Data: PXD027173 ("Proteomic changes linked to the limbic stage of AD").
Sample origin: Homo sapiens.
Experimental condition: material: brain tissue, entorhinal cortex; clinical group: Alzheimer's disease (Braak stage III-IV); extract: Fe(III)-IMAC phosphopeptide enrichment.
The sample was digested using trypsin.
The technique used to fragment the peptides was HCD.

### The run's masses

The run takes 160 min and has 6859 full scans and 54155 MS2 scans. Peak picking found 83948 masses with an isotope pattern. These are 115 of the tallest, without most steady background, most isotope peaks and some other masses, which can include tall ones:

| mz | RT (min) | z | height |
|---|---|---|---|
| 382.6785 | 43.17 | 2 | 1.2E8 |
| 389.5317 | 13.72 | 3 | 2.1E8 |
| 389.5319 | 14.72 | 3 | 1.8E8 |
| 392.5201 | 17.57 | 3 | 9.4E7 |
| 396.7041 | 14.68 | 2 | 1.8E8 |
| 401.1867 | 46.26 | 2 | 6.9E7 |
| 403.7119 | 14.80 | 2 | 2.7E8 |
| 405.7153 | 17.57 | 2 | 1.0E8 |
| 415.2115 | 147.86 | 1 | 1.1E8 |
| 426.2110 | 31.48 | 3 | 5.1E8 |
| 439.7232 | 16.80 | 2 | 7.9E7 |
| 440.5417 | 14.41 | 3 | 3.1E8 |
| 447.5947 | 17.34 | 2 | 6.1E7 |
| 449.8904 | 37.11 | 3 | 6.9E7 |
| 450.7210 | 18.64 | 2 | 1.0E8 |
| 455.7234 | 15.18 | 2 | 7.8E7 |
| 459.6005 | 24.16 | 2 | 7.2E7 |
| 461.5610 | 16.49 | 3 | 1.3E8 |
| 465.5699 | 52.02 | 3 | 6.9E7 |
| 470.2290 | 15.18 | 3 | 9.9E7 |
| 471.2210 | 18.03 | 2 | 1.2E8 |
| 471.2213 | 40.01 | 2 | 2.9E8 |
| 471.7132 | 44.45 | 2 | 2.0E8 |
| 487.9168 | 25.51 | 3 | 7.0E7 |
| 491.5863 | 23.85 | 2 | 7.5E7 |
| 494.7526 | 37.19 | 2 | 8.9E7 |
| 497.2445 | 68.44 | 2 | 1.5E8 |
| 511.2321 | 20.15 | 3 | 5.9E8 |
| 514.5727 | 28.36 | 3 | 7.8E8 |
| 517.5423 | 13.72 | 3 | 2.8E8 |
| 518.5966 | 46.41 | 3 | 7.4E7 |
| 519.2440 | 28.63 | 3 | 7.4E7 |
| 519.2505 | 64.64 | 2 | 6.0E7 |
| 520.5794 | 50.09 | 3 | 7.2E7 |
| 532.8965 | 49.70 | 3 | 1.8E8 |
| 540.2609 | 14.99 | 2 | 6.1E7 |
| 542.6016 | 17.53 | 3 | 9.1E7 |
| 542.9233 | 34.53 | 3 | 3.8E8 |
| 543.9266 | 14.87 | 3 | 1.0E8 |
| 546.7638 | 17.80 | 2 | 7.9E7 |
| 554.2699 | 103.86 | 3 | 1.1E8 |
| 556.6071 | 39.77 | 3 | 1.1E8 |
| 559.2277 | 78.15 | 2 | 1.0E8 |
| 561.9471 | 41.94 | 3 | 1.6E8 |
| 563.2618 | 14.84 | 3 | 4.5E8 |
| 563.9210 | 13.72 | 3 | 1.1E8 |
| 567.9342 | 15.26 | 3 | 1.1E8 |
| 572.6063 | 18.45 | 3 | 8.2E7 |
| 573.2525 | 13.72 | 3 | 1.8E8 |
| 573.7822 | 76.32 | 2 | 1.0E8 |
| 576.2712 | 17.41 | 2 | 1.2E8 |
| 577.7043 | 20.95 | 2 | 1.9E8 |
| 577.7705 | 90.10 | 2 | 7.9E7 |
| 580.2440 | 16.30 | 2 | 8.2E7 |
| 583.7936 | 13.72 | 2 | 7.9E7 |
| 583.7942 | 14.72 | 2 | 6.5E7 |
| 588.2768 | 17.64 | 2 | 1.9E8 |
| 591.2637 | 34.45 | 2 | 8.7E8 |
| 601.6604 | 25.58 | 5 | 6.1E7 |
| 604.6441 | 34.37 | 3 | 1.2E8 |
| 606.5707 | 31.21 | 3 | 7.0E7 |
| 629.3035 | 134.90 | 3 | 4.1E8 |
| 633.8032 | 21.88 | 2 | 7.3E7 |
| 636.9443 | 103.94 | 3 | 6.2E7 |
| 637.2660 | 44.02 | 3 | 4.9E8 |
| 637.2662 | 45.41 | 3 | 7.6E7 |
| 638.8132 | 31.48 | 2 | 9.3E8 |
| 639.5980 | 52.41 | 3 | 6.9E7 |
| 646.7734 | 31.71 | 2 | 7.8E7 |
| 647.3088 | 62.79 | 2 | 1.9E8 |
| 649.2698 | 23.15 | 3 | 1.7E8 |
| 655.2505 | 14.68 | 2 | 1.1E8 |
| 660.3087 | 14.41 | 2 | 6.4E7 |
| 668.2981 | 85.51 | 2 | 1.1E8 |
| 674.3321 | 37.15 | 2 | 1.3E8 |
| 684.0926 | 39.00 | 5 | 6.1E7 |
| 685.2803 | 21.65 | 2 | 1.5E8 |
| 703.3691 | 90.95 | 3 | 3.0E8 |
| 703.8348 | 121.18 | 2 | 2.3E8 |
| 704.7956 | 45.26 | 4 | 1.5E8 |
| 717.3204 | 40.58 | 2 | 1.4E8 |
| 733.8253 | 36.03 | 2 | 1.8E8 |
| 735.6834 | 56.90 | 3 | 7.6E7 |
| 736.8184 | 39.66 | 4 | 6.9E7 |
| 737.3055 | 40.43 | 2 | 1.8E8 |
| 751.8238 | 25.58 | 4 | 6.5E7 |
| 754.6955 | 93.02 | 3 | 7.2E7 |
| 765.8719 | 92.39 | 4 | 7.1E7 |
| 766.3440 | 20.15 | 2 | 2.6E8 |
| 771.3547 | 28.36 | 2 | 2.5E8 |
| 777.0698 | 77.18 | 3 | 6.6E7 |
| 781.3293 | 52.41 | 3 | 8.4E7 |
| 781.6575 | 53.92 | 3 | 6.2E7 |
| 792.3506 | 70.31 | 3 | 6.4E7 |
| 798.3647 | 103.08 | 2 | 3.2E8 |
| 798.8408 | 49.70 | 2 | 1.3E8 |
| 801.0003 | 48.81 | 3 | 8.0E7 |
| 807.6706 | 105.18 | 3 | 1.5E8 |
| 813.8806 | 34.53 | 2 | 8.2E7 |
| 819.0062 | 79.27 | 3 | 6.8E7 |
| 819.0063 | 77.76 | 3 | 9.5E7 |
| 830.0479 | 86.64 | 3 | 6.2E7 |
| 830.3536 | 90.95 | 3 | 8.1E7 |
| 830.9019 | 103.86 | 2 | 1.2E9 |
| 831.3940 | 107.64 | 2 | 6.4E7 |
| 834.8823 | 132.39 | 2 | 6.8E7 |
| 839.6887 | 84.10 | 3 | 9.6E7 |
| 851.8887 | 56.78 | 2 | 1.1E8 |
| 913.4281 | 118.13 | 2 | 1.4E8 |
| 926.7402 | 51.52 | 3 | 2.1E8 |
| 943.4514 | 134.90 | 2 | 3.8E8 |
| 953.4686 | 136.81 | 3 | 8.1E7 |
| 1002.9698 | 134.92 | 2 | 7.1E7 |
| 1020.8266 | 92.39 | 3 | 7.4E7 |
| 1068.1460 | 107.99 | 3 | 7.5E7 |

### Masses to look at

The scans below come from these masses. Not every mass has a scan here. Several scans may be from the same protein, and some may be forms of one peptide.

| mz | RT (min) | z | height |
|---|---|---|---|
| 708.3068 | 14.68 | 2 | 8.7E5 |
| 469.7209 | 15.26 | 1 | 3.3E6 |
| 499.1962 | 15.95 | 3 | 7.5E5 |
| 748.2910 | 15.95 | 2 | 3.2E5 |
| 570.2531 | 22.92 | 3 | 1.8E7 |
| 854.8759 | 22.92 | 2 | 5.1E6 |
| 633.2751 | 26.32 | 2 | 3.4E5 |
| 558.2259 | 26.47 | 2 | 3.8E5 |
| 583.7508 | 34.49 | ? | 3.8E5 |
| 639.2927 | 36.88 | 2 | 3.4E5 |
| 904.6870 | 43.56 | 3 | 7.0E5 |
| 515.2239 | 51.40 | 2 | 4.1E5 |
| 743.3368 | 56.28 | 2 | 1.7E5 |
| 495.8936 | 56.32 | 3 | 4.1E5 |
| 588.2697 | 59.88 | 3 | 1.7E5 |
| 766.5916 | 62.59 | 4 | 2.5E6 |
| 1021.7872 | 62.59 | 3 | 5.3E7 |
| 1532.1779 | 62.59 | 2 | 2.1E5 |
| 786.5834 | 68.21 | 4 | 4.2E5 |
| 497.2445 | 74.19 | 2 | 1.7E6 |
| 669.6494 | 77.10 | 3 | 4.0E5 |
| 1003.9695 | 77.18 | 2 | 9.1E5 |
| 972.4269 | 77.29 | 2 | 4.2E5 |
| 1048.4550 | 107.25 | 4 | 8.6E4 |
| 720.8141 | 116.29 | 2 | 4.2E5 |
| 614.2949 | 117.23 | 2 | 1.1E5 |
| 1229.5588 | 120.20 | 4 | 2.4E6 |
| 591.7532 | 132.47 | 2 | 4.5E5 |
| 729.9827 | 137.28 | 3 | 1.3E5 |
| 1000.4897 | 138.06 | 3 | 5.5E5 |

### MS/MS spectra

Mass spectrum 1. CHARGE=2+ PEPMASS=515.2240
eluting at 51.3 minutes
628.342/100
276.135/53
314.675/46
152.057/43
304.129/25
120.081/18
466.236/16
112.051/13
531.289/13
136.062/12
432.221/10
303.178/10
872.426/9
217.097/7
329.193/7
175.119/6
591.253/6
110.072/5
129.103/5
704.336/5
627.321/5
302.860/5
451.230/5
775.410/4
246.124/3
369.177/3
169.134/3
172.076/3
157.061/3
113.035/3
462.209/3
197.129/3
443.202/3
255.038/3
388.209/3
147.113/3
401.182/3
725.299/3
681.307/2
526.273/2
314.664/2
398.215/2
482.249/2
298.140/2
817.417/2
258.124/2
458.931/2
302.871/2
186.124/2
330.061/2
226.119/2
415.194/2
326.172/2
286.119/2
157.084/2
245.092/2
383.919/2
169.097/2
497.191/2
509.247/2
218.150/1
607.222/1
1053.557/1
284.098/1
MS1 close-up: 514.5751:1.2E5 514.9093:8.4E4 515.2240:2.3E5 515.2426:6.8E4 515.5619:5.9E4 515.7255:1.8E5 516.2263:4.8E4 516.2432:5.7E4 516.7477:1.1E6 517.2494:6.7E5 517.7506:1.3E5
Ion assignments: y1 at 175.119 | y2 at 303.178 | y3 at 432.221 | y4 at 531.289 | y5 at 628.342 | y5^2+ at 314.675 | y6 at 775.410 | y6^2+ at 388.209 | b2 at 255.038 | y3-NH3 at 415.194 | b2-H3PO4 at 157.061 | b3-H3PO4 at 304.129 | b4-H3PO4 at 401.182 | parent-H3PO4^2+ at 466.236 | internal PV-CO at 169.134 | internal PV at 197.129 | internal PVE at 326.172 | imm. F at 120.081
What it could be: {"SS[Phospho]FPVEQR": 0.50, "S[Phospho]SFPVEQR": 0.50}
Positional isomers that this scan does not fully resolve.
From: Serine/threonine-protein kinase SIK2 (SIK2, Q9H0K1)

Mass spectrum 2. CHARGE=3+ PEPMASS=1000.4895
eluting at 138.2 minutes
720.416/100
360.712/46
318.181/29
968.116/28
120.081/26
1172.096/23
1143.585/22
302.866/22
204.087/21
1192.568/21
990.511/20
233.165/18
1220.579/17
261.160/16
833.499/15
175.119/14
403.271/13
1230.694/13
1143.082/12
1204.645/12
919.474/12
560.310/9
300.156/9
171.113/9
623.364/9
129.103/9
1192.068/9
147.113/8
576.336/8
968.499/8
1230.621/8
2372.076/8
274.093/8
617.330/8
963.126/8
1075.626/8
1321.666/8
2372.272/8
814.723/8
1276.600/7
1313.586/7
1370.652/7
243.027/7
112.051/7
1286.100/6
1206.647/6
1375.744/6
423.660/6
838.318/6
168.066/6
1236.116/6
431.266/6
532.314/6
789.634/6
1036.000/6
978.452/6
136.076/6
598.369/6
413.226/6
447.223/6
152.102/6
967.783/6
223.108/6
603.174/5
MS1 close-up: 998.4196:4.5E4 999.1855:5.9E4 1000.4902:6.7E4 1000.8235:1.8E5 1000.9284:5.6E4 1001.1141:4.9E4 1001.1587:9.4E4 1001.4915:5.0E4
Ion assignments: y1 at 175.119 | y3 at 413.226 | y5 at 623.364 | y6 at 720.416 | y6^2+ at 360.712 | y7 at 833.499 | y9 at 1075.626 | y20^2+ at 1036.000 | y24^2+ at 1192.068 | y25^2+ at 1220.579 | b2 at 261.160 | b3 at 318.181 | b4 at 431.266 | b5 at 560.310 | b6 at 617.330 | y24-H3PO4^2+ at 1143.082 | y26-H3PO4^2+ at 1236.116 | y26-NH3^2+ at 1276.600 | a2 at 233.165 | a4 at 403.271 | a5 at 532.314 | internal GL at 171.113 | internal GLE at 300.156 | internal FGLE at 447.223 | imm. F at 120.081 | y24-H3PO4^2+ 13C at 1143.585 | y24^2+ 13C at 1192.568
What it could be: {"LFGLEGPGSASSAGGGLS[Phospho]PSDELLPPLTHR": 0.60, "LFGLEGPGSASSAGGGLSPS[Phospho]DELLPPLTHR": 0.15, "LFGLEGPGSASS[Phospho]AGGGLSPSDELLPPLTHR": 0.05, "none of these": 0.20}
Positional isomers that this scan does not fully resolve.
From: Transmembrane protein 151B (TMEM151B, Q8IW70)

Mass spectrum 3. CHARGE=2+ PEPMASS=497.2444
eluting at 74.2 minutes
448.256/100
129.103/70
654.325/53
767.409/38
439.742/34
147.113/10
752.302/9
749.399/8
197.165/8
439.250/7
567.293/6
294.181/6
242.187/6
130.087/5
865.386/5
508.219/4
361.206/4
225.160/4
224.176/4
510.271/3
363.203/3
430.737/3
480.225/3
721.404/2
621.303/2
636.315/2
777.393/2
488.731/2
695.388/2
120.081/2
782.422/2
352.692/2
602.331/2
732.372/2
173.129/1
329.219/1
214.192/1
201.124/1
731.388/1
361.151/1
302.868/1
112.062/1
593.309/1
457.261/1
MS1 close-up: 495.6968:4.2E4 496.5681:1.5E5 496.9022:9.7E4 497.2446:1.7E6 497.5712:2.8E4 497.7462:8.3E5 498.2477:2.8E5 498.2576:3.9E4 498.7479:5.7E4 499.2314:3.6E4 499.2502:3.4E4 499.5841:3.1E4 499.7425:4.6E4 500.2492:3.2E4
Ion assignments: y1 at 147.113 | y2 at 294.181 | y6 at 752.302 | y7 at 865.386 | b2 at 242.187 | b3 at 329.219 | y1-H2O at 129.103 | y1-NH3 at 130.087 | y3-H3PO4 at 363.203 | y4-H3PO4 at 510.271 | y5-H3PO4 at 567.293 | y6-H3PO4 at 654.325 | y7-H3PO4 at 767.409 | b2-H2O at 224.176 | b2-NH3 at 225.160 | b6-H3PO4 at 602.331 | b7-H3PO4 at 749.399 | a2 at 214.192 | parent-H3PO4^2+ at 448.256 | parent-NH3^2+ at 488.731 | internal LS-CO at 173.129 | internal LS at 201.124 | imm. F at 120.081
What it could be: {"KLSGFS[Phospho]FK": 0.99}
From: Myristoylated alanine-rich C-kinase substrate (MARCKS, P29966)

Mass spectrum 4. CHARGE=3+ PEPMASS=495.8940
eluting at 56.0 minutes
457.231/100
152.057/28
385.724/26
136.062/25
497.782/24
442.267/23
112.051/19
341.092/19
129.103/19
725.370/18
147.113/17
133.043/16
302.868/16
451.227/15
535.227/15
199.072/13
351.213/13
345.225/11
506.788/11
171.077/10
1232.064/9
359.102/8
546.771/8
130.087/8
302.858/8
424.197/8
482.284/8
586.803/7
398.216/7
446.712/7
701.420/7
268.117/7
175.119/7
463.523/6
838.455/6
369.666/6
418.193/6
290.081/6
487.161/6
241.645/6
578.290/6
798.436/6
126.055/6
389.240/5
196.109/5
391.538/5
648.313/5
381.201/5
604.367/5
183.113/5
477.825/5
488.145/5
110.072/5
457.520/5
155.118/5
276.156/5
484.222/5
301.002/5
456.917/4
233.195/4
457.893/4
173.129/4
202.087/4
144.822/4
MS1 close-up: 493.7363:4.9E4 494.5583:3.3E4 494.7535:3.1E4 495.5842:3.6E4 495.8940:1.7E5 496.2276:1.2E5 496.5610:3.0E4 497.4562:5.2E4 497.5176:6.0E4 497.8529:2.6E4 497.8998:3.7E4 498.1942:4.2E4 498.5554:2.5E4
Ion assignments: y1 at 147.113 | y2 at 276.156 | y3 at 389.240 | y5 at 604.367 | y6 at 701.420 | y6^2+ at 351.213 | y10^3+ at 424.197 | y1-H2O at 129.103 | y1-NH3 at 130.087 | y7-H3PO4^2+ at 385.724 | y8-H3PO4^2+ at 442.267 | y9-H3PO4^2+ at 506.788 | y9-H2O^2+ at 546.771 | y10-H3PO4^2+ at 586.803 | b2-NH3 at 199.072 | b3-NH3 at 359.102 | b4-H2O at 487.161 | b4-NH3 at 488.145 | imm. C(cam) at 133.043
What it could be: {"QSC[Carbamidomethyl]ELS[Phospho]PSKLEK": 0.99}
From: Ras GTPase-activating protein 1 (RASA1, P20936)

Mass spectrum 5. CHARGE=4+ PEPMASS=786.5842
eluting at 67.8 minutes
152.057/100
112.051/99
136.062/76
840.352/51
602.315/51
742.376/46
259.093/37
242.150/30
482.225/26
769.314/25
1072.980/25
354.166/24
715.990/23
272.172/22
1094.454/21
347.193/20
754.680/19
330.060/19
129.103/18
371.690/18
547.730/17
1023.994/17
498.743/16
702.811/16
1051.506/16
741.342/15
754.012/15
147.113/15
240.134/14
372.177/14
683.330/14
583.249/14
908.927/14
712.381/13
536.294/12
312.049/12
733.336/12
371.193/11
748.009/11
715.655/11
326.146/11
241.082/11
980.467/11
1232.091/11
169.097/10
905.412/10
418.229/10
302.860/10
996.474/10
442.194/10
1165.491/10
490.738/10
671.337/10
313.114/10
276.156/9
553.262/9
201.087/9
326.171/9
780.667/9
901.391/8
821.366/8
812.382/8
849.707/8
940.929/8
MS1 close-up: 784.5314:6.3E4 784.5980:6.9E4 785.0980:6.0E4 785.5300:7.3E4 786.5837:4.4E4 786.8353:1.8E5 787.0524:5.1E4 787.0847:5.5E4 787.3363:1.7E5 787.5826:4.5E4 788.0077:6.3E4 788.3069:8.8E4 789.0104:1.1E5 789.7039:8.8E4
Ion assignments: y1 at 147.113 | y2 at 276.156 | y3 at 347.193 | y4 at 418.229 | y6 at 602.315 | y7 at 769.314 | y8 at 840.352 | b2 at 259.093 | b3 at 372.177 | b9 at 901.391 | b16^2+ at 821.366 | b18^2+ at 905.412 | b19^2+ at 940.929 | y1-H2O at 129.103 | y7-H3PO4 at 671.337 | y8-H3PO4 at 742.376 | y8-H3PO4^2+ at 371.690 | y12-H3PO4 at 1094.454 | y12-H3PO4^2+ at 547.730 | y13-H3PO4 at 1165.491 | y13-H3PO4^2+ at 583.249 | y16-H3PO4^2+ at 702.811 | y23-H3PO4^2+ at 1072.980 | b2-H2O at 241.082 | b3-H2O at 354.166 | b4-H2O at 482.225 | b5-H2O at 553.262 | internal AP at 169.097 | internal AE at 201.087 | internal APA at 240.134 | internal LQ at 242.150 | internal ELQ at 371.193
What it could be: {"EELQAN[Deamidated]GSAPAADKEEPAAAGS[Phospho]GAAS[Phospho]PSAAEK": 0.90}
From: Myristoylated alanine-rich C-kinase substrate (MARCKS, P29966)

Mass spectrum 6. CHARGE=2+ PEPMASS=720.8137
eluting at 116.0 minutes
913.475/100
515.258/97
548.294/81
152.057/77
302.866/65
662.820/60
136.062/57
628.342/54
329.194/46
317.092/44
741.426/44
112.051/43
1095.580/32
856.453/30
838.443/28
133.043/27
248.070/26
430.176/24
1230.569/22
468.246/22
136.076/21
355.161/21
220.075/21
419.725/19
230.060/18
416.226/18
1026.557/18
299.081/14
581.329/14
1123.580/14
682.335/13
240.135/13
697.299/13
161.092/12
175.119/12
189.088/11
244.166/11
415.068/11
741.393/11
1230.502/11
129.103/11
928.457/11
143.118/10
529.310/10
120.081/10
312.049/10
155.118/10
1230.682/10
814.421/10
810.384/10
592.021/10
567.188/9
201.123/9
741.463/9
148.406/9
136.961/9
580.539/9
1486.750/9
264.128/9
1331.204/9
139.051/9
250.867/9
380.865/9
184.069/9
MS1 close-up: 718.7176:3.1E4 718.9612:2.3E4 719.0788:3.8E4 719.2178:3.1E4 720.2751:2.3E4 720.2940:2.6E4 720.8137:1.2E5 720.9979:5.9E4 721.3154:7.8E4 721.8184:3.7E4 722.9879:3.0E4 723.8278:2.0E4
Ion assignments: y1 at 175.119 | y3 at 329.194 | y5 at 515.258 | y6 at 628.342 | y7 at 741.426 | y8 at 856.453 | y9 at 913.475 | y10 at 1026.557 | b2 at 248.070 | b3 at 415.068 | y8-H2O at 838.443 | y8-H2O^2+ at 419.725 | y11-H3PO4 at 1095.580 | y11-H3PO4^2+ at 548.294 | b2-H2O at 230.060 | b3-H3PO4 at 317.092 | b4-H3PO4 at 430.176 | a1 at 133.043 | a2 at 220.075
What it could be: {"C[Carbamidomethyl]SS[Phospho]LGDLLGEGPR": 0.99}
From: Pleckstrin homology domain-containing family O member 2 (PLEKHO2, Q8TD55)

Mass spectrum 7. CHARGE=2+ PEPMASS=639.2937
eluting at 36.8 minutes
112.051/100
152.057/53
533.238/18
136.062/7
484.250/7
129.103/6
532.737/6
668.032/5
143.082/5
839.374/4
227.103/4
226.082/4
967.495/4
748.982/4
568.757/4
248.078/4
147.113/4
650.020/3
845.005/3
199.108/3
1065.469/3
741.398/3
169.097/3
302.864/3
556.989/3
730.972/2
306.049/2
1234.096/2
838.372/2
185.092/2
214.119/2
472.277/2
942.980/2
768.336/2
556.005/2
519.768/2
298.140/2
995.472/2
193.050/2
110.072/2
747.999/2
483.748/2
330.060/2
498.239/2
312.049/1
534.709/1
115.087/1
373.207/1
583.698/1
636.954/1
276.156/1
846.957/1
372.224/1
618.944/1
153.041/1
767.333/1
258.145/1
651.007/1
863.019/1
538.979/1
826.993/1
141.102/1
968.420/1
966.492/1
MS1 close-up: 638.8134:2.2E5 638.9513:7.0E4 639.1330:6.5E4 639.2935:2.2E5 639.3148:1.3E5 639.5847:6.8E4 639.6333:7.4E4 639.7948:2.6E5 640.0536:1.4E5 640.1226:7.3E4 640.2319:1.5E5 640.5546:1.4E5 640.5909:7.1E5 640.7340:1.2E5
Ion assignments: y1 at 147.113 | y2 at 276.156 | y4 at 472.277 | y7 at 767.333 | y8 at 838.372 | y10^2+ at 532.737 | b2 at 143.082 | b3 at 214.119 | y1-H2O at 129.103 | y2-H2O at 258.145 | y10-H3PO4 at 966.492 | y10-H3PO4^2+ at 483.748 | a2 at 115.087
What it could be: {"AAAPEAGAS[Phospho]PVEK": 0.90}
From: Myristoylated alanine-rich C-kinase substrate (MARCKS, P29966)

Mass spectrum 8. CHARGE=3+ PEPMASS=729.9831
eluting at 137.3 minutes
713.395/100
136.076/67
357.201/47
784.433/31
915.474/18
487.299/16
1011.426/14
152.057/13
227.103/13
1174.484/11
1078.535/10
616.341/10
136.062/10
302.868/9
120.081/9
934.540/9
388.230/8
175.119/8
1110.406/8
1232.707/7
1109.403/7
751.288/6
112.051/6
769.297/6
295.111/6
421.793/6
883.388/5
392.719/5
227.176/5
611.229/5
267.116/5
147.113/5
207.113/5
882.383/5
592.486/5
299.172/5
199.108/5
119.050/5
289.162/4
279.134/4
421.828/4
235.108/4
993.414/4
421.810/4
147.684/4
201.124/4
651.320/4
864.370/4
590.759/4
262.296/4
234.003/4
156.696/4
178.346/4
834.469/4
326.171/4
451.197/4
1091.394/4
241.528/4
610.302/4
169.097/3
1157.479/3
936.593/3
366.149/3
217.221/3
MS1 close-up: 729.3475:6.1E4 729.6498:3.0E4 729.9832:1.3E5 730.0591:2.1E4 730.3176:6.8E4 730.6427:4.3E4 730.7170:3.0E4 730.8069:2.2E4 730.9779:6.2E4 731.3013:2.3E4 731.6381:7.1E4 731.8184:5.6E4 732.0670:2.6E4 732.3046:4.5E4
Ion assignments: y1 at 175.119 | y2 at 289.162 | y3 at 388.230 | y4 at 487.299 | y5 at 616.341 | y6 at 713.395 | y6^2+ at 357.201 | y7 at 784.433 | y7^2+ at 392.719 | y8 at 915.474 | y9 at 1078.535 | b2 at 235.108 | b9 at 1109.403 | b4-H3PO4 at 451.197 | b5-H3PO4 at 611.229 | b7-H3PO4 at 769.297 | b8-H3PO4 at 882.383 | b9-H3PO4 at 1011.426 | b9-H2O at 1091.394 | b10-H3PO4 at 1174.484 | a2 at 207.113 | internal AP at 169.097 | internal PE-CO at 199.108 | internal PE at 227.103 | internal YM-CO at 267.116 | internal YM at 295.111 | internal PEV at 326.171 | internal YMA at 366.149 | imm. F at 120.081 | imm. Y at 136.076 | b8-H3PO4 13C at 883.388 | b9 13C at 1110.406
What it could be: {"AYS[Phospho]FC[Carbamidomethyl]GTIEYMAPEVVNR isolated at M+1": 0.85, "AYSFC[Carbamidomethyl]GT[Phospho]IEYMAPEVVNR isolated at M+1": 0.10}
Positional isomers that this scan does not fully resolve.
From: Ribosomal protein S6 kinase alpha-2 (RPS6KA2, Q15349)

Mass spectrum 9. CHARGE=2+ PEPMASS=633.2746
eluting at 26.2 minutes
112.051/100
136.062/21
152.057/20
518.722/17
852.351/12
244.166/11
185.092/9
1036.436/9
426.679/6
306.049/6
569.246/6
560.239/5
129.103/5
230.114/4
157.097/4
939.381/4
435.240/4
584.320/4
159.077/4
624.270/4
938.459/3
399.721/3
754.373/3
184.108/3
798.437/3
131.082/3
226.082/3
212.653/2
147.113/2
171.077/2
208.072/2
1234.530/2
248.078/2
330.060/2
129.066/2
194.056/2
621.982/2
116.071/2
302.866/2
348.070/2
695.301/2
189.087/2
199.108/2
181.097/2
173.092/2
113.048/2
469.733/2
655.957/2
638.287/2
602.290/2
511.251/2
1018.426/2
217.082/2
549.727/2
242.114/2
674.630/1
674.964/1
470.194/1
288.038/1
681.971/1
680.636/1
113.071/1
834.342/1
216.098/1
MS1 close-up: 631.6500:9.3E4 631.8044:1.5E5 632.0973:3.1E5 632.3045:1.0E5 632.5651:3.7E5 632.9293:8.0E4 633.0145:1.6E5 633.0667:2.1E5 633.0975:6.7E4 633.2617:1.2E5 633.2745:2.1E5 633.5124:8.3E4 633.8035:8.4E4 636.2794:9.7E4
Ion assignments: y1 at 147.113 | y2 at 244.166 | y7 at 852.351 | y7^2+ at 426.679 | y8 at 939.381 | y8^2+ at 470.194 | y9 at 1036.436 | y9^2+ at 518.722 | y10^2+ at 569.246 | b2 at 129.066 | b3 at 230.114 | b6 at 511.251 | y1-H2O at 129.103 | y7-H3PO4 at 754.373 | y7-H2O at 834.342 | y9-H3PO4 at 938.459 | y9-H2O at 1018.426 | y9-H3PO4^2+ at 469.733 | y10-H2O^2+ at 560.239 | b8-NH3 at 695.301 | parent-H2O^2+ at 624.270
What it could be: {"GATPSPSNET[Phospho]PK": 0.90, "GATPSPS[Phospho]NETPK": 0.10}
Positional isomers that this scan does not fully resolve.
From: Myristoylated alanine-rich C-kinase substrate (MARCKS, P29966)

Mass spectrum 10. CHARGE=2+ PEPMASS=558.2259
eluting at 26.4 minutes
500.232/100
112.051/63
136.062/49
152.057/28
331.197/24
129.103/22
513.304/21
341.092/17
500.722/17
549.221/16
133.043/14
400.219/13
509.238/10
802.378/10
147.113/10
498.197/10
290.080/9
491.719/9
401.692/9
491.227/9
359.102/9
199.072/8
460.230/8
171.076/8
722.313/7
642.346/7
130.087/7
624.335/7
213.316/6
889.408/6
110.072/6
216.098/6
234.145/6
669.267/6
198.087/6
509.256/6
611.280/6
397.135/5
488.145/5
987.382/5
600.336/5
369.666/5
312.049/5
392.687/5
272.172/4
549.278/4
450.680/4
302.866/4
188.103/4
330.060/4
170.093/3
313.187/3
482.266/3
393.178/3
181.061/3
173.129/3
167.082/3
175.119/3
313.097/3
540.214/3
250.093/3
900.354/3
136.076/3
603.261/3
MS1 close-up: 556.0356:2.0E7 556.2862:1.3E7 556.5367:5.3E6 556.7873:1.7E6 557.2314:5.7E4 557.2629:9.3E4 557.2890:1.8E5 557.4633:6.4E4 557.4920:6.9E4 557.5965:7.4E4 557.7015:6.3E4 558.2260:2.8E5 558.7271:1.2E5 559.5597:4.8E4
Relative to scan 4, this peptide measures about 370.22 Da lighter. Shared peaks include that scan's y1. Moved by the same mass: that scan's y5 to 234.145 (y2 here), y6 to 331.197 (y3 here).
Ion assignments: y1 at 147.113 | y2 at 234.145 | y3 at 331.197 | y4 at 498.197 | y5 at 611.280 | y7 at 900.354 | y7^2+ at 450.680 | y8 at 987.382 | b2 at 216.098 | y1-H2O at 129.103 | y1-NH3 at 130.087 | y3-H2O at 313.187 | y4-H3PO4 at 400.219 | y5-H3PO4 at 513.304 | y6-H3PO4 at 642.346 | y6-H2O at 722.313 | y7-H3PO4 at 802.378 | y7-H3PO4^2+ at 401.692 | y8-H3PO4 at 889.408 | b2-H2O at 198.087 | b2-NH3 at 199.072 | b3-NH3 at 359.102 | b4-NH3 at 488.145 | a2 at 188.103 | parent-H3PO4^2+ at 509.238 | parent-H2O^2+ at 549.221 | imm. C(cam) at 133.043
What it could be: {"QSC[Carbamidomethyl]ELS[Phospho]PSK": 0.99}
From: Ras GTPase-activating protein 1 (RASA1, P20936)

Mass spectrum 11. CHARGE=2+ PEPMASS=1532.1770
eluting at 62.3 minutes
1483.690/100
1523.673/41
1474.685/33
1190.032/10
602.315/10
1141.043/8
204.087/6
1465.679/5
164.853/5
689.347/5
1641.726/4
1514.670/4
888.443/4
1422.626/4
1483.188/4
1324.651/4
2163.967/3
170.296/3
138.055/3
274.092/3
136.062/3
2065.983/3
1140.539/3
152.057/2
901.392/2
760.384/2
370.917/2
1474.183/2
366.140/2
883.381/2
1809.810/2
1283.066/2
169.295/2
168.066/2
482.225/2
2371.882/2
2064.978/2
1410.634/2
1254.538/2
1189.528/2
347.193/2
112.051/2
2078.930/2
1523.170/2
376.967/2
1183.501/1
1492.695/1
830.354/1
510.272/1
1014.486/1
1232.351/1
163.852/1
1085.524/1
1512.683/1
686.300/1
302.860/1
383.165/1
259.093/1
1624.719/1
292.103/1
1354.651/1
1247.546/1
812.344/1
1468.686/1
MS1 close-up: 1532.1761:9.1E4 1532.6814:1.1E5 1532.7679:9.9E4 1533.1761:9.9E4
Compared with scan 5, the neutral mass is about 79.97 Da lighter. The peaks in common include that scan's b2, b9, y3 and y6. Shifted by that mass: that scan's y7 to 689.347, y8 to 760.384.
Ion assignments: y3 at 347.193 | y6 at 602.315 | y7 at 689.347 | y8 at 760.384 | y10 at 888.443 | y13 at 1183.501 | y14 at 1254.538 | y16 at 1422.626 | y26^2+ at 1189.528 | b2 at 259.093 | b6 at 686.300 | b8 at 830.354 | b9 at 901.392 | b15 at 1512.683 | b16 at 1641.726 | b18 at 1809.810 | y12-H3PO4 at 1014.486 | y13-H3PO4 at 1085.524 | y16-H3PO4 at 1324.651 | y23-H3PO4 at 2064.978 | b4-H2O at 482.225 | b8-H2O at 812.344 | b9-H2O at 883.381 | parent-H3PO4^2+ at 1483.188 | parent-H2O^2+ at 1523.170 | parent-NH3^2+ at 1523.673 | y23-H3PO4 13C at 2065.983
What it could be: {"EELQAN[Deamidated]GSAPAADKEEPAAAGS[Phospho]GAASPSAAEK": 0.90}
From: Myristoylated alanine-rich C-kinase substrate (MARCKS, P29966)

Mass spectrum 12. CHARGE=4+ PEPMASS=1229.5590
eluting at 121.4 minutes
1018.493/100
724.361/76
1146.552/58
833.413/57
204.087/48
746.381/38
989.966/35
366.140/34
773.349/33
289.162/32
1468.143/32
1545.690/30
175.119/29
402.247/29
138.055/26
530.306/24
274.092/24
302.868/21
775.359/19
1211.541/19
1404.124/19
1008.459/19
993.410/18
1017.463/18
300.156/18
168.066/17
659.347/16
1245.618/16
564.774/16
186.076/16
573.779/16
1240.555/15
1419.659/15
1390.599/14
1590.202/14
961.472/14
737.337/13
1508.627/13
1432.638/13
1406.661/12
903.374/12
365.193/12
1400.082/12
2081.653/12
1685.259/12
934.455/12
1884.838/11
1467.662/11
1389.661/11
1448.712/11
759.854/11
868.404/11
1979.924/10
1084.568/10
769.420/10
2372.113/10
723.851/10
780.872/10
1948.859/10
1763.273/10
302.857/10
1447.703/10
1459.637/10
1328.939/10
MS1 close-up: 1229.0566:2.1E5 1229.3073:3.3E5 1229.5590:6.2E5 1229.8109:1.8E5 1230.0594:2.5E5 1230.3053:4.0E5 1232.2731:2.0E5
Ion assignments: y1 at 175.119 | y2 at 289.162 | y11-H2O^2+ at 659.347
What it could be: {"SSDLEDNRSEDSVRPWTC[Carbamidomethyl]PKC[Carbamidomethyl]FAHYDVQSILFDLNEAIMNR": 0.35, "none of these": 0.65}

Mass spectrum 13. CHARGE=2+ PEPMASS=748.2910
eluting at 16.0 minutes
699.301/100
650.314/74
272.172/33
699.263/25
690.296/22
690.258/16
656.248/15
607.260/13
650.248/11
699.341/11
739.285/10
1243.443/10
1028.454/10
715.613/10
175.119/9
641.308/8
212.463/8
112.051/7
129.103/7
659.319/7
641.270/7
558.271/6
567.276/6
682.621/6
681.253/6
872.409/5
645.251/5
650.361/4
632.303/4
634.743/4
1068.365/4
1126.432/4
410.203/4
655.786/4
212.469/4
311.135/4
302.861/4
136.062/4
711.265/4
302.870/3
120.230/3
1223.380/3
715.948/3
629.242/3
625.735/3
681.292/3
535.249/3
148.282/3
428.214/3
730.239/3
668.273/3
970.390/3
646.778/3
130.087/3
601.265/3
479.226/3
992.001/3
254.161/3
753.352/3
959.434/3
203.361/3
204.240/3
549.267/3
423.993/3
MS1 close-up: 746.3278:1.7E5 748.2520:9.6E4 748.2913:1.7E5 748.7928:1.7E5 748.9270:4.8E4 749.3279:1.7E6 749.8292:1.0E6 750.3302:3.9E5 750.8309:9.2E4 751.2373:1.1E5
Ion assignments: y1 at 175.119 | y2 at 272.172 | y8 at 1068.365 | y11^2+ at 656.248 | b5 at 428.214 | b8 at 753.352 | y2-H2O at 254.161 | y5-H3PO4 at 645.251 | y8-H3PO4 at 970.390 | y11-H3PO4^2+ at 607.260 | y12-H3PO4^2+ at 655.786 | b4-H2O at 311.135 | b5-H2O at 410.203 | b9-H2O at 872.409 | b10-H3PO4 at 959.434 | b11-H3PO4 at 1126.432 | parent-H3PO4^2+ at 699.301 | parent-H2O^2+ at 739.285
What it could be: {"SPGSVSTHHS[Phospho]S[Phospho]PR": 0.99}
From: Membrane-associated guanylate kinase, WW and PDZ domain-containing protein 2 (MAGI2, Q86UL8)

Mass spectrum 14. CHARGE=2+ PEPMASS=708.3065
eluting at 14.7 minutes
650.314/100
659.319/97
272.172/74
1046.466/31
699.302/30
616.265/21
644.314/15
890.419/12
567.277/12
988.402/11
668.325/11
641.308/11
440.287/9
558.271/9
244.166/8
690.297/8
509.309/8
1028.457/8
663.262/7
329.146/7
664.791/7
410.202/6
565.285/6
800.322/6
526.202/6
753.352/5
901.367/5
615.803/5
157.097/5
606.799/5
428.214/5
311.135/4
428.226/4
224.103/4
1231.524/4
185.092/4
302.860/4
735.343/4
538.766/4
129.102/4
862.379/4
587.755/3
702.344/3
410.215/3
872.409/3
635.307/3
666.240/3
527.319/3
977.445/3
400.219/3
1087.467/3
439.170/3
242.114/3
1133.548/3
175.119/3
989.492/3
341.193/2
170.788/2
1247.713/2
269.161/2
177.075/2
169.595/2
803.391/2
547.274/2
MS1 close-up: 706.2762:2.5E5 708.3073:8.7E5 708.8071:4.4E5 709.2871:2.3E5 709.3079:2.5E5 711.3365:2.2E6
Relative to scan 13, the neutral mass is about 79.97 Da lighter. Recurring here: scan 13's b5, b8, y1 and y2. Shifted by that mass, divided by the ion's charge: scan 13's y8 to 988.402, y11^2+ to 616.265.
Ion assignments: y1 at 175.119 | y2 at 272.172 | y3 at 439.170 | y4 at 526.202 | y5 at 663.262 | y6 at 800.322 | y7 at 901.367 | y8 at 988.402 | y9 at 1087.467 | y10^2+ at 587.755 | y11 at 1231.524 | y11^2+ at 616.265 | y12^2+ at 664.791 | b2 at 185.092 | b3 at 242.114 | b4 at 329.146 | b5 at 428.214 | b8 at 753.352 | b9 at 890.419 | b10 at 977.445 | y3-H3PO4 at 341.193 | y4-H3PO4 at 428.226 | y5-H3PO4 at 565.285 | y6-H3PO4 at 702.344 | y7-H3PO4 at 803.391 | y9-H3PO4 at 989.492 | y10-H3PO4^2+ at 538.766 | y11-H3PO4 at 1133.548 | y11-H3PO4^2+ at 567.277 | y12-H3PO4^2+ at 615.803 | b3-H2O at 224.103 | b4-H2O at 311.135 | b5-H2O at 410.202 | b8-H2O at 735.343 | b9-H2O at 872.409 | b11-H3PO4 at 1046.466 | a2 at 157.097 | a5 at 400.219 | parent-H3PO4^2+ at 659.319 | parent-H2O^2+ at 699.302
What it could be: {"SPGSVSTHHSS[Phospho]PR": 0.99}
From: Membrane-associated guanylate kinase, WW and PDZ domain-containing protein 2 (MAGI2, Q86UL8)

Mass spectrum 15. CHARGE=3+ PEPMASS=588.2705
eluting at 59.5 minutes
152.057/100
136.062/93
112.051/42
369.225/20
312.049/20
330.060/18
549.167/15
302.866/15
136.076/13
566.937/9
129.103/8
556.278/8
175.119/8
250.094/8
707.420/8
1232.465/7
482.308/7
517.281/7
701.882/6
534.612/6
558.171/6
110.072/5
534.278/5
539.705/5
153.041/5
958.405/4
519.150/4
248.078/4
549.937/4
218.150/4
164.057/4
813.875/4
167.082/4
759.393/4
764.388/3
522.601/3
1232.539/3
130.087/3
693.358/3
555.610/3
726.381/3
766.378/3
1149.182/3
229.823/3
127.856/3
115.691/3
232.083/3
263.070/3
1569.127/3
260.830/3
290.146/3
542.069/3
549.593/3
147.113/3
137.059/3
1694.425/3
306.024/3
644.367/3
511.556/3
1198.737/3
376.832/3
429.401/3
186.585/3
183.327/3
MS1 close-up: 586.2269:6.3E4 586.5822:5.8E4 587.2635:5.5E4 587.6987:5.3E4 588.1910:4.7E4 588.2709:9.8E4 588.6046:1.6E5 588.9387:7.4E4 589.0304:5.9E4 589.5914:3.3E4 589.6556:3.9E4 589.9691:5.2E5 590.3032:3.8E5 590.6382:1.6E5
Ion assignments: y1 at 175.119 | y3 at 369.225 | y4 at 482.308 | y6 at 707.420 | y11^2+ at 693.358 | b2 at 263.070 | y11-H3PO4^2+ at 644.367 | y12-H3PO4^2+ at 701.882 | y13-H3PO4^2+ at 759.393 | b8-H3PO4 at 958.405 | parent-H3PO4^3+ at 555.610 | parent-CH4SO^3+ at 566.937
What it could be: {"M[Oxidation]DDNLRQS[Phospho]PQLPPR": 0.90}
From: Metaxin-3 (MTX3, Q5HYI7)

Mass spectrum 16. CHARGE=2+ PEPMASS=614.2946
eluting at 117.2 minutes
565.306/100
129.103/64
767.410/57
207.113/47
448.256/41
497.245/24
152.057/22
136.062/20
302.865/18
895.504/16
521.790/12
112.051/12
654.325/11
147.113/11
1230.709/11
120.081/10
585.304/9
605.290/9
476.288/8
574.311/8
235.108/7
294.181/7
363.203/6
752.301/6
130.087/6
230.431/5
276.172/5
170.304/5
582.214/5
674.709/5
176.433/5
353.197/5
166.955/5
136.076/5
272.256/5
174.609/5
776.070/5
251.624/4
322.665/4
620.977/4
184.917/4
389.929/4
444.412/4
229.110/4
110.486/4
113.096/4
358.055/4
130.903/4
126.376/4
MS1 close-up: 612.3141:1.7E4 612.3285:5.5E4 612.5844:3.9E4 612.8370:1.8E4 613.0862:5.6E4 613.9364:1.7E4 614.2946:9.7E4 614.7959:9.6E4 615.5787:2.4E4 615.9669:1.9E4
Against scan 3, the neutral mass is about 234.10 Da heavier. Shared peaks include scan 3's y1, y2 and y6. Moved by the same mass: that scan's b2 to 476.288 (b4 here).
Ion assignments: y1 at 147.113 | y2 at 294.181 | y5 at 585.304 | y6 at 752.301 | y8^2+ at 497.245 | b2 at 235.108 | b3 at 363.203 | b4 at 476.288 | y1-H2O at 129.103 | y1-NH3 at 130.087 | y2-H2O at 276.172 | y6-H3PO4 at 654.325 | y7-H3PO4 at 767.410 | y8-H3PO4 at 895.504 | y8-H3PO4^2+ at 448.256 | y9-H3PO4^2+ at 521.790 | a2 at 207.113 | parent-H3PO4^2+ at 565.306 | parent-H2O^2+ at 605.290 | imm. F at 120.081
What it could be: {"SFKLS[Phospho]GFSFK": 0.99}
From: Myristoylated alanine-rich C-kinase substrate (MARCKS, P29966)

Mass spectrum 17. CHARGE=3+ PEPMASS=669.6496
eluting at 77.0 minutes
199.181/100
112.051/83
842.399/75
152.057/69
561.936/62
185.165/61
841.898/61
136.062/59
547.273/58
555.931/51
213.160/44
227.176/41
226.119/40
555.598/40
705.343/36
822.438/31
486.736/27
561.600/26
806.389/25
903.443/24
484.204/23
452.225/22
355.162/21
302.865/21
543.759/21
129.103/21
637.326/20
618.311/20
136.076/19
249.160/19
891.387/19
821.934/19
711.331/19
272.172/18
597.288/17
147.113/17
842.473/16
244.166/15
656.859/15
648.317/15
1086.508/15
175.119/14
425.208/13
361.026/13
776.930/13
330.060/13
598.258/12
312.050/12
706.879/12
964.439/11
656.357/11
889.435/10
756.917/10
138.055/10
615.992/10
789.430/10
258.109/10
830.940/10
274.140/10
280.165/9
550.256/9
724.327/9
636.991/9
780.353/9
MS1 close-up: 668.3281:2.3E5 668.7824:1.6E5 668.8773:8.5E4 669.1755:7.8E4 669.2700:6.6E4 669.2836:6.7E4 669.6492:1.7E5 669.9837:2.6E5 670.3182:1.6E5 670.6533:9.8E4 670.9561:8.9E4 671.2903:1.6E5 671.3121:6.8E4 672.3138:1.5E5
Ion assignments: y1 at 147.113 | y5 at 547.273 | y5^2+ at 274.140 | y6 at 618.311 | y7 at 705.343 | y8 at 806.389 | y9 at 903.443 | y9^2+ at 452.225 | b2 at 227.176 | y1-H2O at 129.103 | y10-H3PO4^2+ at 486.736 | y11-H3PO4^2+ at 543.759 | y16-H3PO4^2+ at 841.898 | a2 at 199.181 | parent-H3PO4^3+ at 636.991 | internal PQE at 355.162 | internal PQEE at 484.204 | internal PQEEL at 597.288 | internal PQEELN at 711.331 | parent-H3PO4^3+ 13C at 637.326 | y16-H3PO4^2+ 13C at 842.399
What it could be: {"IIPQEELNS[Phospho]PTSAPSSEK": 0.99}
From: Membrane-associated guanylate kinase, WW and PDZ domain-containing protein 2 (MAGI2, Q86UL8)

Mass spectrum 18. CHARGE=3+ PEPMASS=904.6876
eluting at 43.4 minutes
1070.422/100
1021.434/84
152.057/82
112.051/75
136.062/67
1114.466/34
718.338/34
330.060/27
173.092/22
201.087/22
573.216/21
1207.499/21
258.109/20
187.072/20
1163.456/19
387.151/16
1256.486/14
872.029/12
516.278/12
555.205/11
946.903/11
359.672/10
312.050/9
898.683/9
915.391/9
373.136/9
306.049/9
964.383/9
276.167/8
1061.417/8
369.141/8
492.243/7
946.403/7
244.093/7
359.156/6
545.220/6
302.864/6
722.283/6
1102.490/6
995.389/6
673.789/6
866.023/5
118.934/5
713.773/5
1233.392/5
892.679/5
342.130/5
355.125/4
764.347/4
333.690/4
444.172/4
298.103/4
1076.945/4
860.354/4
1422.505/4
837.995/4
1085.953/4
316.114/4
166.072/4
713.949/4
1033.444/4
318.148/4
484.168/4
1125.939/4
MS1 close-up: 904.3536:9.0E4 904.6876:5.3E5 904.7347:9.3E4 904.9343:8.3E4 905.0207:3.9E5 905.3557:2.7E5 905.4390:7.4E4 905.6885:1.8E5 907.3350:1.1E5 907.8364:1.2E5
Ion assignments: y2 at 276.167 | y4 at 492.243 | y6 at 718.338 | y6^2+ at 359.672 | y9 at 1033.444 | y12^2+ at 713.773 | y16^2+ at 964.383 | y18^2+ at 1070.422 | y20^2+ at 1163.456 | y22^2+ at 1256.486 | y22^3+ at 837.995 | b2 at 201.087 | b3 at 258.109 | b4 at 387.151 | b5 at 444.172 | b6 at 573.216 | y16-H3PO4^2+ at 915.391 | y18-H3PO4^2+ at 1021.434 | y18-H2O^2+ at 1061.417 | y19-H3PO4^2+ at 1085.953 | y19-H2O^2+ at 1125.939 | y20-H3PO4^2+ at 1114.466 | y22-H3PO4^2+ at 1207.499 | b4-H2O at 369.141 | b6-H2O at 555.205 | a2 at 173.092 | a4 at 359.156 | a6 at 545.220 | parent-H3PO4^3+ at 872.029 | parent-H2O^3+ at 898.683 | internal EG at 187.072 | internal GEG at 244.093 | internal EGE-H2O at 298.103 | internal EGE at 316.114 | internal EPD at 342.130 | internal EGEG at 373.136
What it could be: {"AEGEGEPDSEREPES[Phospho]EGEPESETR": 0.60, "AEGEGEPDS[Phospho]EREPESEGEPESETR": 0.30}
Positional isomers that this scan does not fully resolve.
From: Transcription elongation factor A protein-like 2 (TCEAL2, Q9H3H9)

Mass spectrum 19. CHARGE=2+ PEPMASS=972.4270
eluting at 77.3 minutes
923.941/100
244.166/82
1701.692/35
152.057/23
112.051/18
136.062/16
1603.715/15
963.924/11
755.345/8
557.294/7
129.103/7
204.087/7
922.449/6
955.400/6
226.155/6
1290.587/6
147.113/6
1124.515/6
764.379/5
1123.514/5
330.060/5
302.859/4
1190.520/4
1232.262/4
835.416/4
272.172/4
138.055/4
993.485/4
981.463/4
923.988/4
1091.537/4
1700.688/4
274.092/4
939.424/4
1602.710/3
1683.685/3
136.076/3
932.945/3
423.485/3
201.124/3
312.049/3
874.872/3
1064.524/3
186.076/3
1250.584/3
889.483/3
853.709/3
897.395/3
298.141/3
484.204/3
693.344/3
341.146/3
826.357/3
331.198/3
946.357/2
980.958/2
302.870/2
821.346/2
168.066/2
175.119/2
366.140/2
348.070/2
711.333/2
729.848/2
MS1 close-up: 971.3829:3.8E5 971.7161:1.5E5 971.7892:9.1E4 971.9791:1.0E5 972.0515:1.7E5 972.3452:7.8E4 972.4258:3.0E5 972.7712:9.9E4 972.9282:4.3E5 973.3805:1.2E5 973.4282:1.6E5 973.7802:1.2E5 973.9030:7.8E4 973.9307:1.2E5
Ion assignments: y1 at 147.113 | y2 at 244.166 | y3 at 331.198 | y7 at 693.344 | y8 at 764.379 | y9 at 835.416 | y10 at 922.449 | y11 at 993.485 | y12 at 1064.524 | y14 at 1250.584 | y1-H2O at 129.103 | y2-H2O at 226.155
What it could be: {"GSPT[Phospho]AAEGEAASAASSTSSPK": 0.45, "GS[Phospho]PTAAEGEAASAASSTSSPK": 0.45}
Positional isomers that this scan does not fully resolve.
From: Myristoylated alanine-rich C-kinase substrate (MARCKS, P29966)

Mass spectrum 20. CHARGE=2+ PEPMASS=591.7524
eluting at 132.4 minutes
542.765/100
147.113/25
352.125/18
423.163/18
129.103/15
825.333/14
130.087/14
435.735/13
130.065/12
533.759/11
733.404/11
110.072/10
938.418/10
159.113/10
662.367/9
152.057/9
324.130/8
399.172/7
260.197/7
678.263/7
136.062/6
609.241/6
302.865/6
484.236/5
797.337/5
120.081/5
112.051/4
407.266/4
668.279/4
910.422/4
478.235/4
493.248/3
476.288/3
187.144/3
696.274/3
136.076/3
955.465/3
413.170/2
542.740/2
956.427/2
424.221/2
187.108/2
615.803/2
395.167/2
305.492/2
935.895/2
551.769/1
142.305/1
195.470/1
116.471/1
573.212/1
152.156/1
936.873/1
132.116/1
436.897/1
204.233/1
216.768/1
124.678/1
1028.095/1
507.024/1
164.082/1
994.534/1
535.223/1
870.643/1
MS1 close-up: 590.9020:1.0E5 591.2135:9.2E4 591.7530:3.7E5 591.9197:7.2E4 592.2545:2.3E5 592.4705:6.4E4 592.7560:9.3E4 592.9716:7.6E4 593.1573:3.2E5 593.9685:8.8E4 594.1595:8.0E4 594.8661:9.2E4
Ion assignments: y1 at 147.113 | y2 at 260.197 | y3 at 407.266 | b3 at 352.125 | b4 at 423.163 | b5 at 609.241 | y1-H2O at 129.103 | y1-NH3 at 130.087 | y4-H3PO4 at 476.288 | y5-H3PO4 at 662.367 | y6-H3PO4 at 733.404 | y7-H3PO4^2+ at 435.735 | y8-H3PO4^2+ at 493.248 | b6-H3PO4 at 678.263 | b7-H3PO4 at 825.333 | b7-H3PO4^2+ at 413.170 | b8-H3PO4 at 938.418 | a3 at 324.130 | a4 at 395.167 | parent-H3PO4^2+ at 542.765 | imm. H at 110.072 | imm. F at 120.081
What it could be: {"[Acetyl]-GDHAWS[Phospho]FLK": 0.99}
From: ADP/ATP translocase 1 (SLC25A4, P12235)

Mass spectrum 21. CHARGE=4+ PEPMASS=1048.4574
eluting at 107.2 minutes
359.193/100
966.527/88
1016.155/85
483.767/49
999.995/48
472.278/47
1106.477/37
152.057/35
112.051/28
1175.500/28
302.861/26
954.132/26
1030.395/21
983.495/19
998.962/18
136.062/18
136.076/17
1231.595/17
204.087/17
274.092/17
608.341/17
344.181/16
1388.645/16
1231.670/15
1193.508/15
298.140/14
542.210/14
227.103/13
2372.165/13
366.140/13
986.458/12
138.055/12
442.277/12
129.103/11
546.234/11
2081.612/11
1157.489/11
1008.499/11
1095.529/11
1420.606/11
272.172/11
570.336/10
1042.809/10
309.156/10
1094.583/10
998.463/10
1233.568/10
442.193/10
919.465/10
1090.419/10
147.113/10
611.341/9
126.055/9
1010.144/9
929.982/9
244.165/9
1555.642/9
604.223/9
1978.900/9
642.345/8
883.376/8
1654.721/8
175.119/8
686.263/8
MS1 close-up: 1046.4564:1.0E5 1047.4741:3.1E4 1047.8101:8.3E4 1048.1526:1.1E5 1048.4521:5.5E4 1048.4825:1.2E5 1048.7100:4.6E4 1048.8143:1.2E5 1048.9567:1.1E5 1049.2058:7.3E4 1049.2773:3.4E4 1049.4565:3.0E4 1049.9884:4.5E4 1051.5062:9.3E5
Ion assignments: y1 at 147.113 | y3 at 359.193 | y4 at 472.278 | y9 at 966.527 | y9^2+ at 483.767 | y10 at 1094.583 | y19^2+ at 998.463 | b5 at 546.234 | b11 at 1106.477 | b12 at 1193.508 | y1-H2O at 129.103 | y19-NH3 at 1978.900 | b11-H3PO4 at 1008.499 | b12-H3PO4 at 1095.529 | b12-H2O at 1175.500 | internal PAE at 298.140 | internal PPN at 309.156 | internal PESQ at 442.193 | internal PAEED at 542.210 | internal PPNSVL at 608.341 | internal PESQED at 686.263 | y19^2+ 13C at 998.962
What it could be: {"APT[Phospho]PVSASSEVSPESQEDSETPAEEDSGSEQPPNSVLPDK": 0.50, "none of these": 0.50}
From: Pleckstrin homology domain-containing family O member 2 (PLEKHO2, Q8TD55), if the peptide is right

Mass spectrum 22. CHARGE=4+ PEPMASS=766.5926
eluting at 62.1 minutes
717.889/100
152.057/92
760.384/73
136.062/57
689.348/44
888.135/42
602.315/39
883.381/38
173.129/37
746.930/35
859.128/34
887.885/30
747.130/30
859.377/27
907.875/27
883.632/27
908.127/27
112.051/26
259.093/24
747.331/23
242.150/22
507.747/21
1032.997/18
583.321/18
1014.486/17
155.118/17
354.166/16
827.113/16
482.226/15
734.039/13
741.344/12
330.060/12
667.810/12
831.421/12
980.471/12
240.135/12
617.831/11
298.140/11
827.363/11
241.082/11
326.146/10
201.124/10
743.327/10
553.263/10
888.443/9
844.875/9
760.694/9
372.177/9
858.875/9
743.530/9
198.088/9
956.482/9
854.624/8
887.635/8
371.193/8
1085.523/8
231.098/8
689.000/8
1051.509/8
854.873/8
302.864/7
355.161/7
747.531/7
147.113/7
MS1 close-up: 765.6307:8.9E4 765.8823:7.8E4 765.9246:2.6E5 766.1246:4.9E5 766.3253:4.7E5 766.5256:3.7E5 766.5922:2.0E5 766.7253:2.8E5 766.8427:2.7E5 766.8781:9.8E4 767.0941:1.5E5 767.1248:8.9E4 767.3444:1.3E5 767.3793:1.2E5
Ion assignments: y1 at 147.113 | y6 at 602.315 | y7 at 689.348 | y8 at 760.384 | y9 at 831.421 | y10 at 888.443 | b2 at 259.093 | b3 at 372.177 | b7 at 743.327 | y12-H2O at 1014.486 | y12-H2O^2+ at 507.747 | y13-H2O at 1085.523 | y23-H2O^2+ at 1032.997 | b2-H2O at 241.082 | b3-H2O at 354.166 | b4-H2O at 482.226 | b5-H2O at 553.263 | b9-H3PO4 at 883.381 | a2 at 231.098 | internal APA at 240.135 | internal EPA at 298.140 | internal PAAD at 355.161 | internal ELQ at 371.193
What it could be: {"EELQAN[Deamidated]GS[Phospho]APAADKEEPAAAGSGAASPSAAEK": 0.50, "EELQANGSAPAADKEEPAAAGS[Phospho]GAASPSAAEK isolated at M+1": 0.40}
From: Myristoylated alanine-rich C-kinase substrate (MARCKS, P29966)

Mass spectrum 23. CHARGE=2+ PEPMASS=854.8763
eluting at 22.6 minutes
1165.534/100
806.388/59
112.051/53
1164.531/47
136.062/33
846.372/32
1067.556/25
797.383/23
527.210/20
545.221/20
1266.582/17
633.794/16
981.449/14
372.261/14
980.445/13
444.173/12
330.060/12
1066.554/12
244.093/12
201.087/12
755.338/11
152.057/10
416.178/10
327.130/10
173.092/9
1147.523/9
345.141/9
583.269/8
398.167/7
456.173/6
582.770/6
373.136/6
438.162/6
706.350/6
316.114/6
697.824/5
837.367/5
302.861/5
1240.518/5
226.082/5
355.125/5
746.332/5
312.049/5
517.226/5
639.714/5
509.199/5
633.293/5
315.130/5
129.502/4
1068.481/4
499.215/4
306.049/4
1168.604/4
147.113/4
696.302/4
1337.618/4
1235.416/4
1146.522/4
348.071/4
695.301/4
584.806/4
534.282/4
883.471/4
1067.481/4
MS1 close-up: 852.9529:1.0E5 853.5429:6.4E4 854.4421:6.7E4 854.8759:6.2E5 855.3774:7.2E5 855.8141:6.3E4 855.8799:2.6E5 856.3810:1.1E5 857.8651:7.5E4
Ion assignments: y1 at 147.113 | y3 at 372.261 | y8 at 980.445 | y9 at 1067.481 | y10 at 1164.531 | y10^2+ at 582.770 | y11^2+ at 633.293 | b2 at 201.087 | b3 at 316.114 | b4 at 373.136 | b5 at 444.173 | b6 at 545.221 | y10-H3PO4 at 1066.554 | y10-H2O at 1146.522 | b4-H2O at 355.125 | b6-H2O at 527.210 | a2 at 173.092 | a4 at 345.141 | a5 at 416.178 | a6 at 517.226 | internal DGA at 244.093 | y10^2+ 13C at 583.269 | y8 13C at 981.449 | y9 13C at 1068.481
What it could be: {"AEDGATPSPSNET[Phospho]PKK": 0.85, "AEDGATPSPS[Phospho]NETPKK": 0.10}
Positional isomers that this scan does not fully resolve.
From: Myristoylated alanine-rich C-kinase substrate (MARCKS, P29966)

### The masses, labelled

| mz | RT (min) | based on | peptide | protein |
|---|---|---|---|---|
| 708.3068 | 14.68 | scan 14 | SPGSVSTHHSS[Phospho]PR | MAGI2 |
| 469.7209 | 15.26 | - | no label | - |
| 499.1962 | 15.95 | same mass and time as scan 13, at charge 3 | SPGSVSTHHS[Phospho]S[Phospho]PR | MAGI2 |
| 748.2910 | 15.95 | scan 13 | SPGSVSTHHS[Phospho]S[Phospho]PR | MAGI2 |
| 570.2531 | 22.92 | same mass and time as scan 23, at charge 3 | AEDGATPSPSNET[Phospho]PKK (site uncertain) | MARCKS |
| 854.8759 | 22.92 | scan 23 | AEDGATPSPSNET[Phospho]PKK (site uncertain) | MARCKS |
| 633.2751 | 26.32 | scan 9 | GATPSPSNET[Phospho]PK (site uncertain) | MARCKS |
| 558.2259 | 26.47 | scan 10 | QSC[Carbamidomethyl]ELS[Phospho]PSK | RASA1 |
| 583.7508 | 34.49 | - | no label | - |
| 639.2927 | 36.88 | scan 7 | AAAPEAGAS[Phospho]PVEK | MARCKS |
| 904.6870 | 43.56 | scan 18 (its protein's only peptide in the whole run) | AEGEGEPDSEREPES[Phospho]EGEPESETR (site uncertain) | TCEAL2 (rests on one peptide) |
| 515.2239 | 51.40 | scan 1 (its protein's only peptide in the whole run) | SS[Phospho]FPVEQR (site uncertain) | SIK2 (rests on one peptide) |
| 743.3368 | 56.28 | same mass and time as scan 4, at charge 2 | QSC[Carbamidomethyl]ELS[Phospho]PSKLEK | RASA1 |
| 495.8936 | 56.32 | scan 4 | QSC[Carbamidomethyl]ELS[Phospho]PSKLEK | RASA1 |
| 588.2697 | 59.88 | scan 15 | M[Oxidation]DDNLRQS[Phospho]PQLPPR | MTX3 |
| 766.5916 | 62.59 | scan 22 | EELQAN[Deamidated]GS[Phospho]APAADKEEPAAAGSGAASPSAAEK (modification uncertain) | MARCKS |
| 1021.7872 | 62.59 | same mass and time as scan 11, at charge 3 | EELQAN[Deamidated]GSAPAADKEEPAAAGS[Phospho]GAASPSAAEK | MARCKS |
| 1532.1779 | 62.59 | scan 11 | EELQAN[Deamidated]GSAPAADKEEPAAAGS[Phospho]GAASPSAAEK | MARCKS |
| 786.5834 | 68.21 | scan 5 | EELQAN[Deamidated]GSAPAADKEEPAAAGS[Phospho]GAAS[Phospho]PSAAEK | MARCKS |
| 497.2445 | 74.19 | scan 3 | KLSGFS[Phospho]FK | MARCKS |
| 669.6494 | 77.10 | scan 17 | IIPQEELNS[Phospho]PTSAPSSEK | MAGI2 |
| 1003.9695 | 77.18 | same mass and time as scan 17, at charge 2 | IIPQEELNS[Phospho]PTSAPSSEK | MAGI2 |
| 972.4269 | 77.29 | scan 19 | GSPT[Phospho]AAEGEAASAASSTSSPK (site uncertain) | MARCKS |
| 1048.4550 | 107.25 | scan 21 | APT[Phospho]PVSASSEVSPESQEDSETPAEEDSGSEQPPNSVLPDK (uncertain) | PLEKHO2, if the peptide is right |
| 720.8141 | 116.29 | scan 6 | C[Carbamidomethyl]SS[Phospho]LGDLLGEGPR | PLEKHO2 |
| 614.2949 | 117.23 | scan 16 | SFKLS[Phospho]GFSFK | MARCKS |
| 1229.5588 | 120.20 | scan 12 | SSDLEDNRSEDSVRPWTC[Carbamidomethyl]PKC[Carbamidomethyl]FAHYDVQSILFDLNEAIMNR (only a guess) | - |
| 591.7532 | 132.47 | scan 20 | [Acetyl]-GDHAWS[Phospho]FLK | SLC25A4 |
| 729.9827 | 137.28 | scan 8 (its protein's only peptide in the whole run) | AYS[Phospho]FC[Carbamidomethyl]GTIEYMAPEVVNR isolated at M+1 (site uncertain) | RPS6KA2 (rests on one peptide) |
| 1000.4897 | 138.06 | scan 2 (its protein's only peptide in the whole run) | LFGLEGPGSASSAGGGLS[Phospho]PSDELLPPLTHR (site uncertain) | TMEM151B (rests on one peptide) |

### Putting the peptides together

- Scans 3, 5, 7, 9, 11, 16, 19, 22 and 23: 7 peptides of Myristoylated alanine-rich C-kinase substrate (MARCKS, P29966). These scans cover residues 56-87, 93-105, 117-153 and 163-172 of its 332 residues.
- Scans 4 and 10: 2 peptides of Ras GTPase-activating protein 1 (RASA1, P20936). These scans cover residues 826-837 of its 1047 residues.
- Scans 13, 14 and 17: 2 peptides of Membrane-associated guanylate kinase, WW and PDZ domain-containing protein 2 (MAGI2, Q86UL8). These scans cover residues 875-887 and 1006-1023 of its 1455 residues.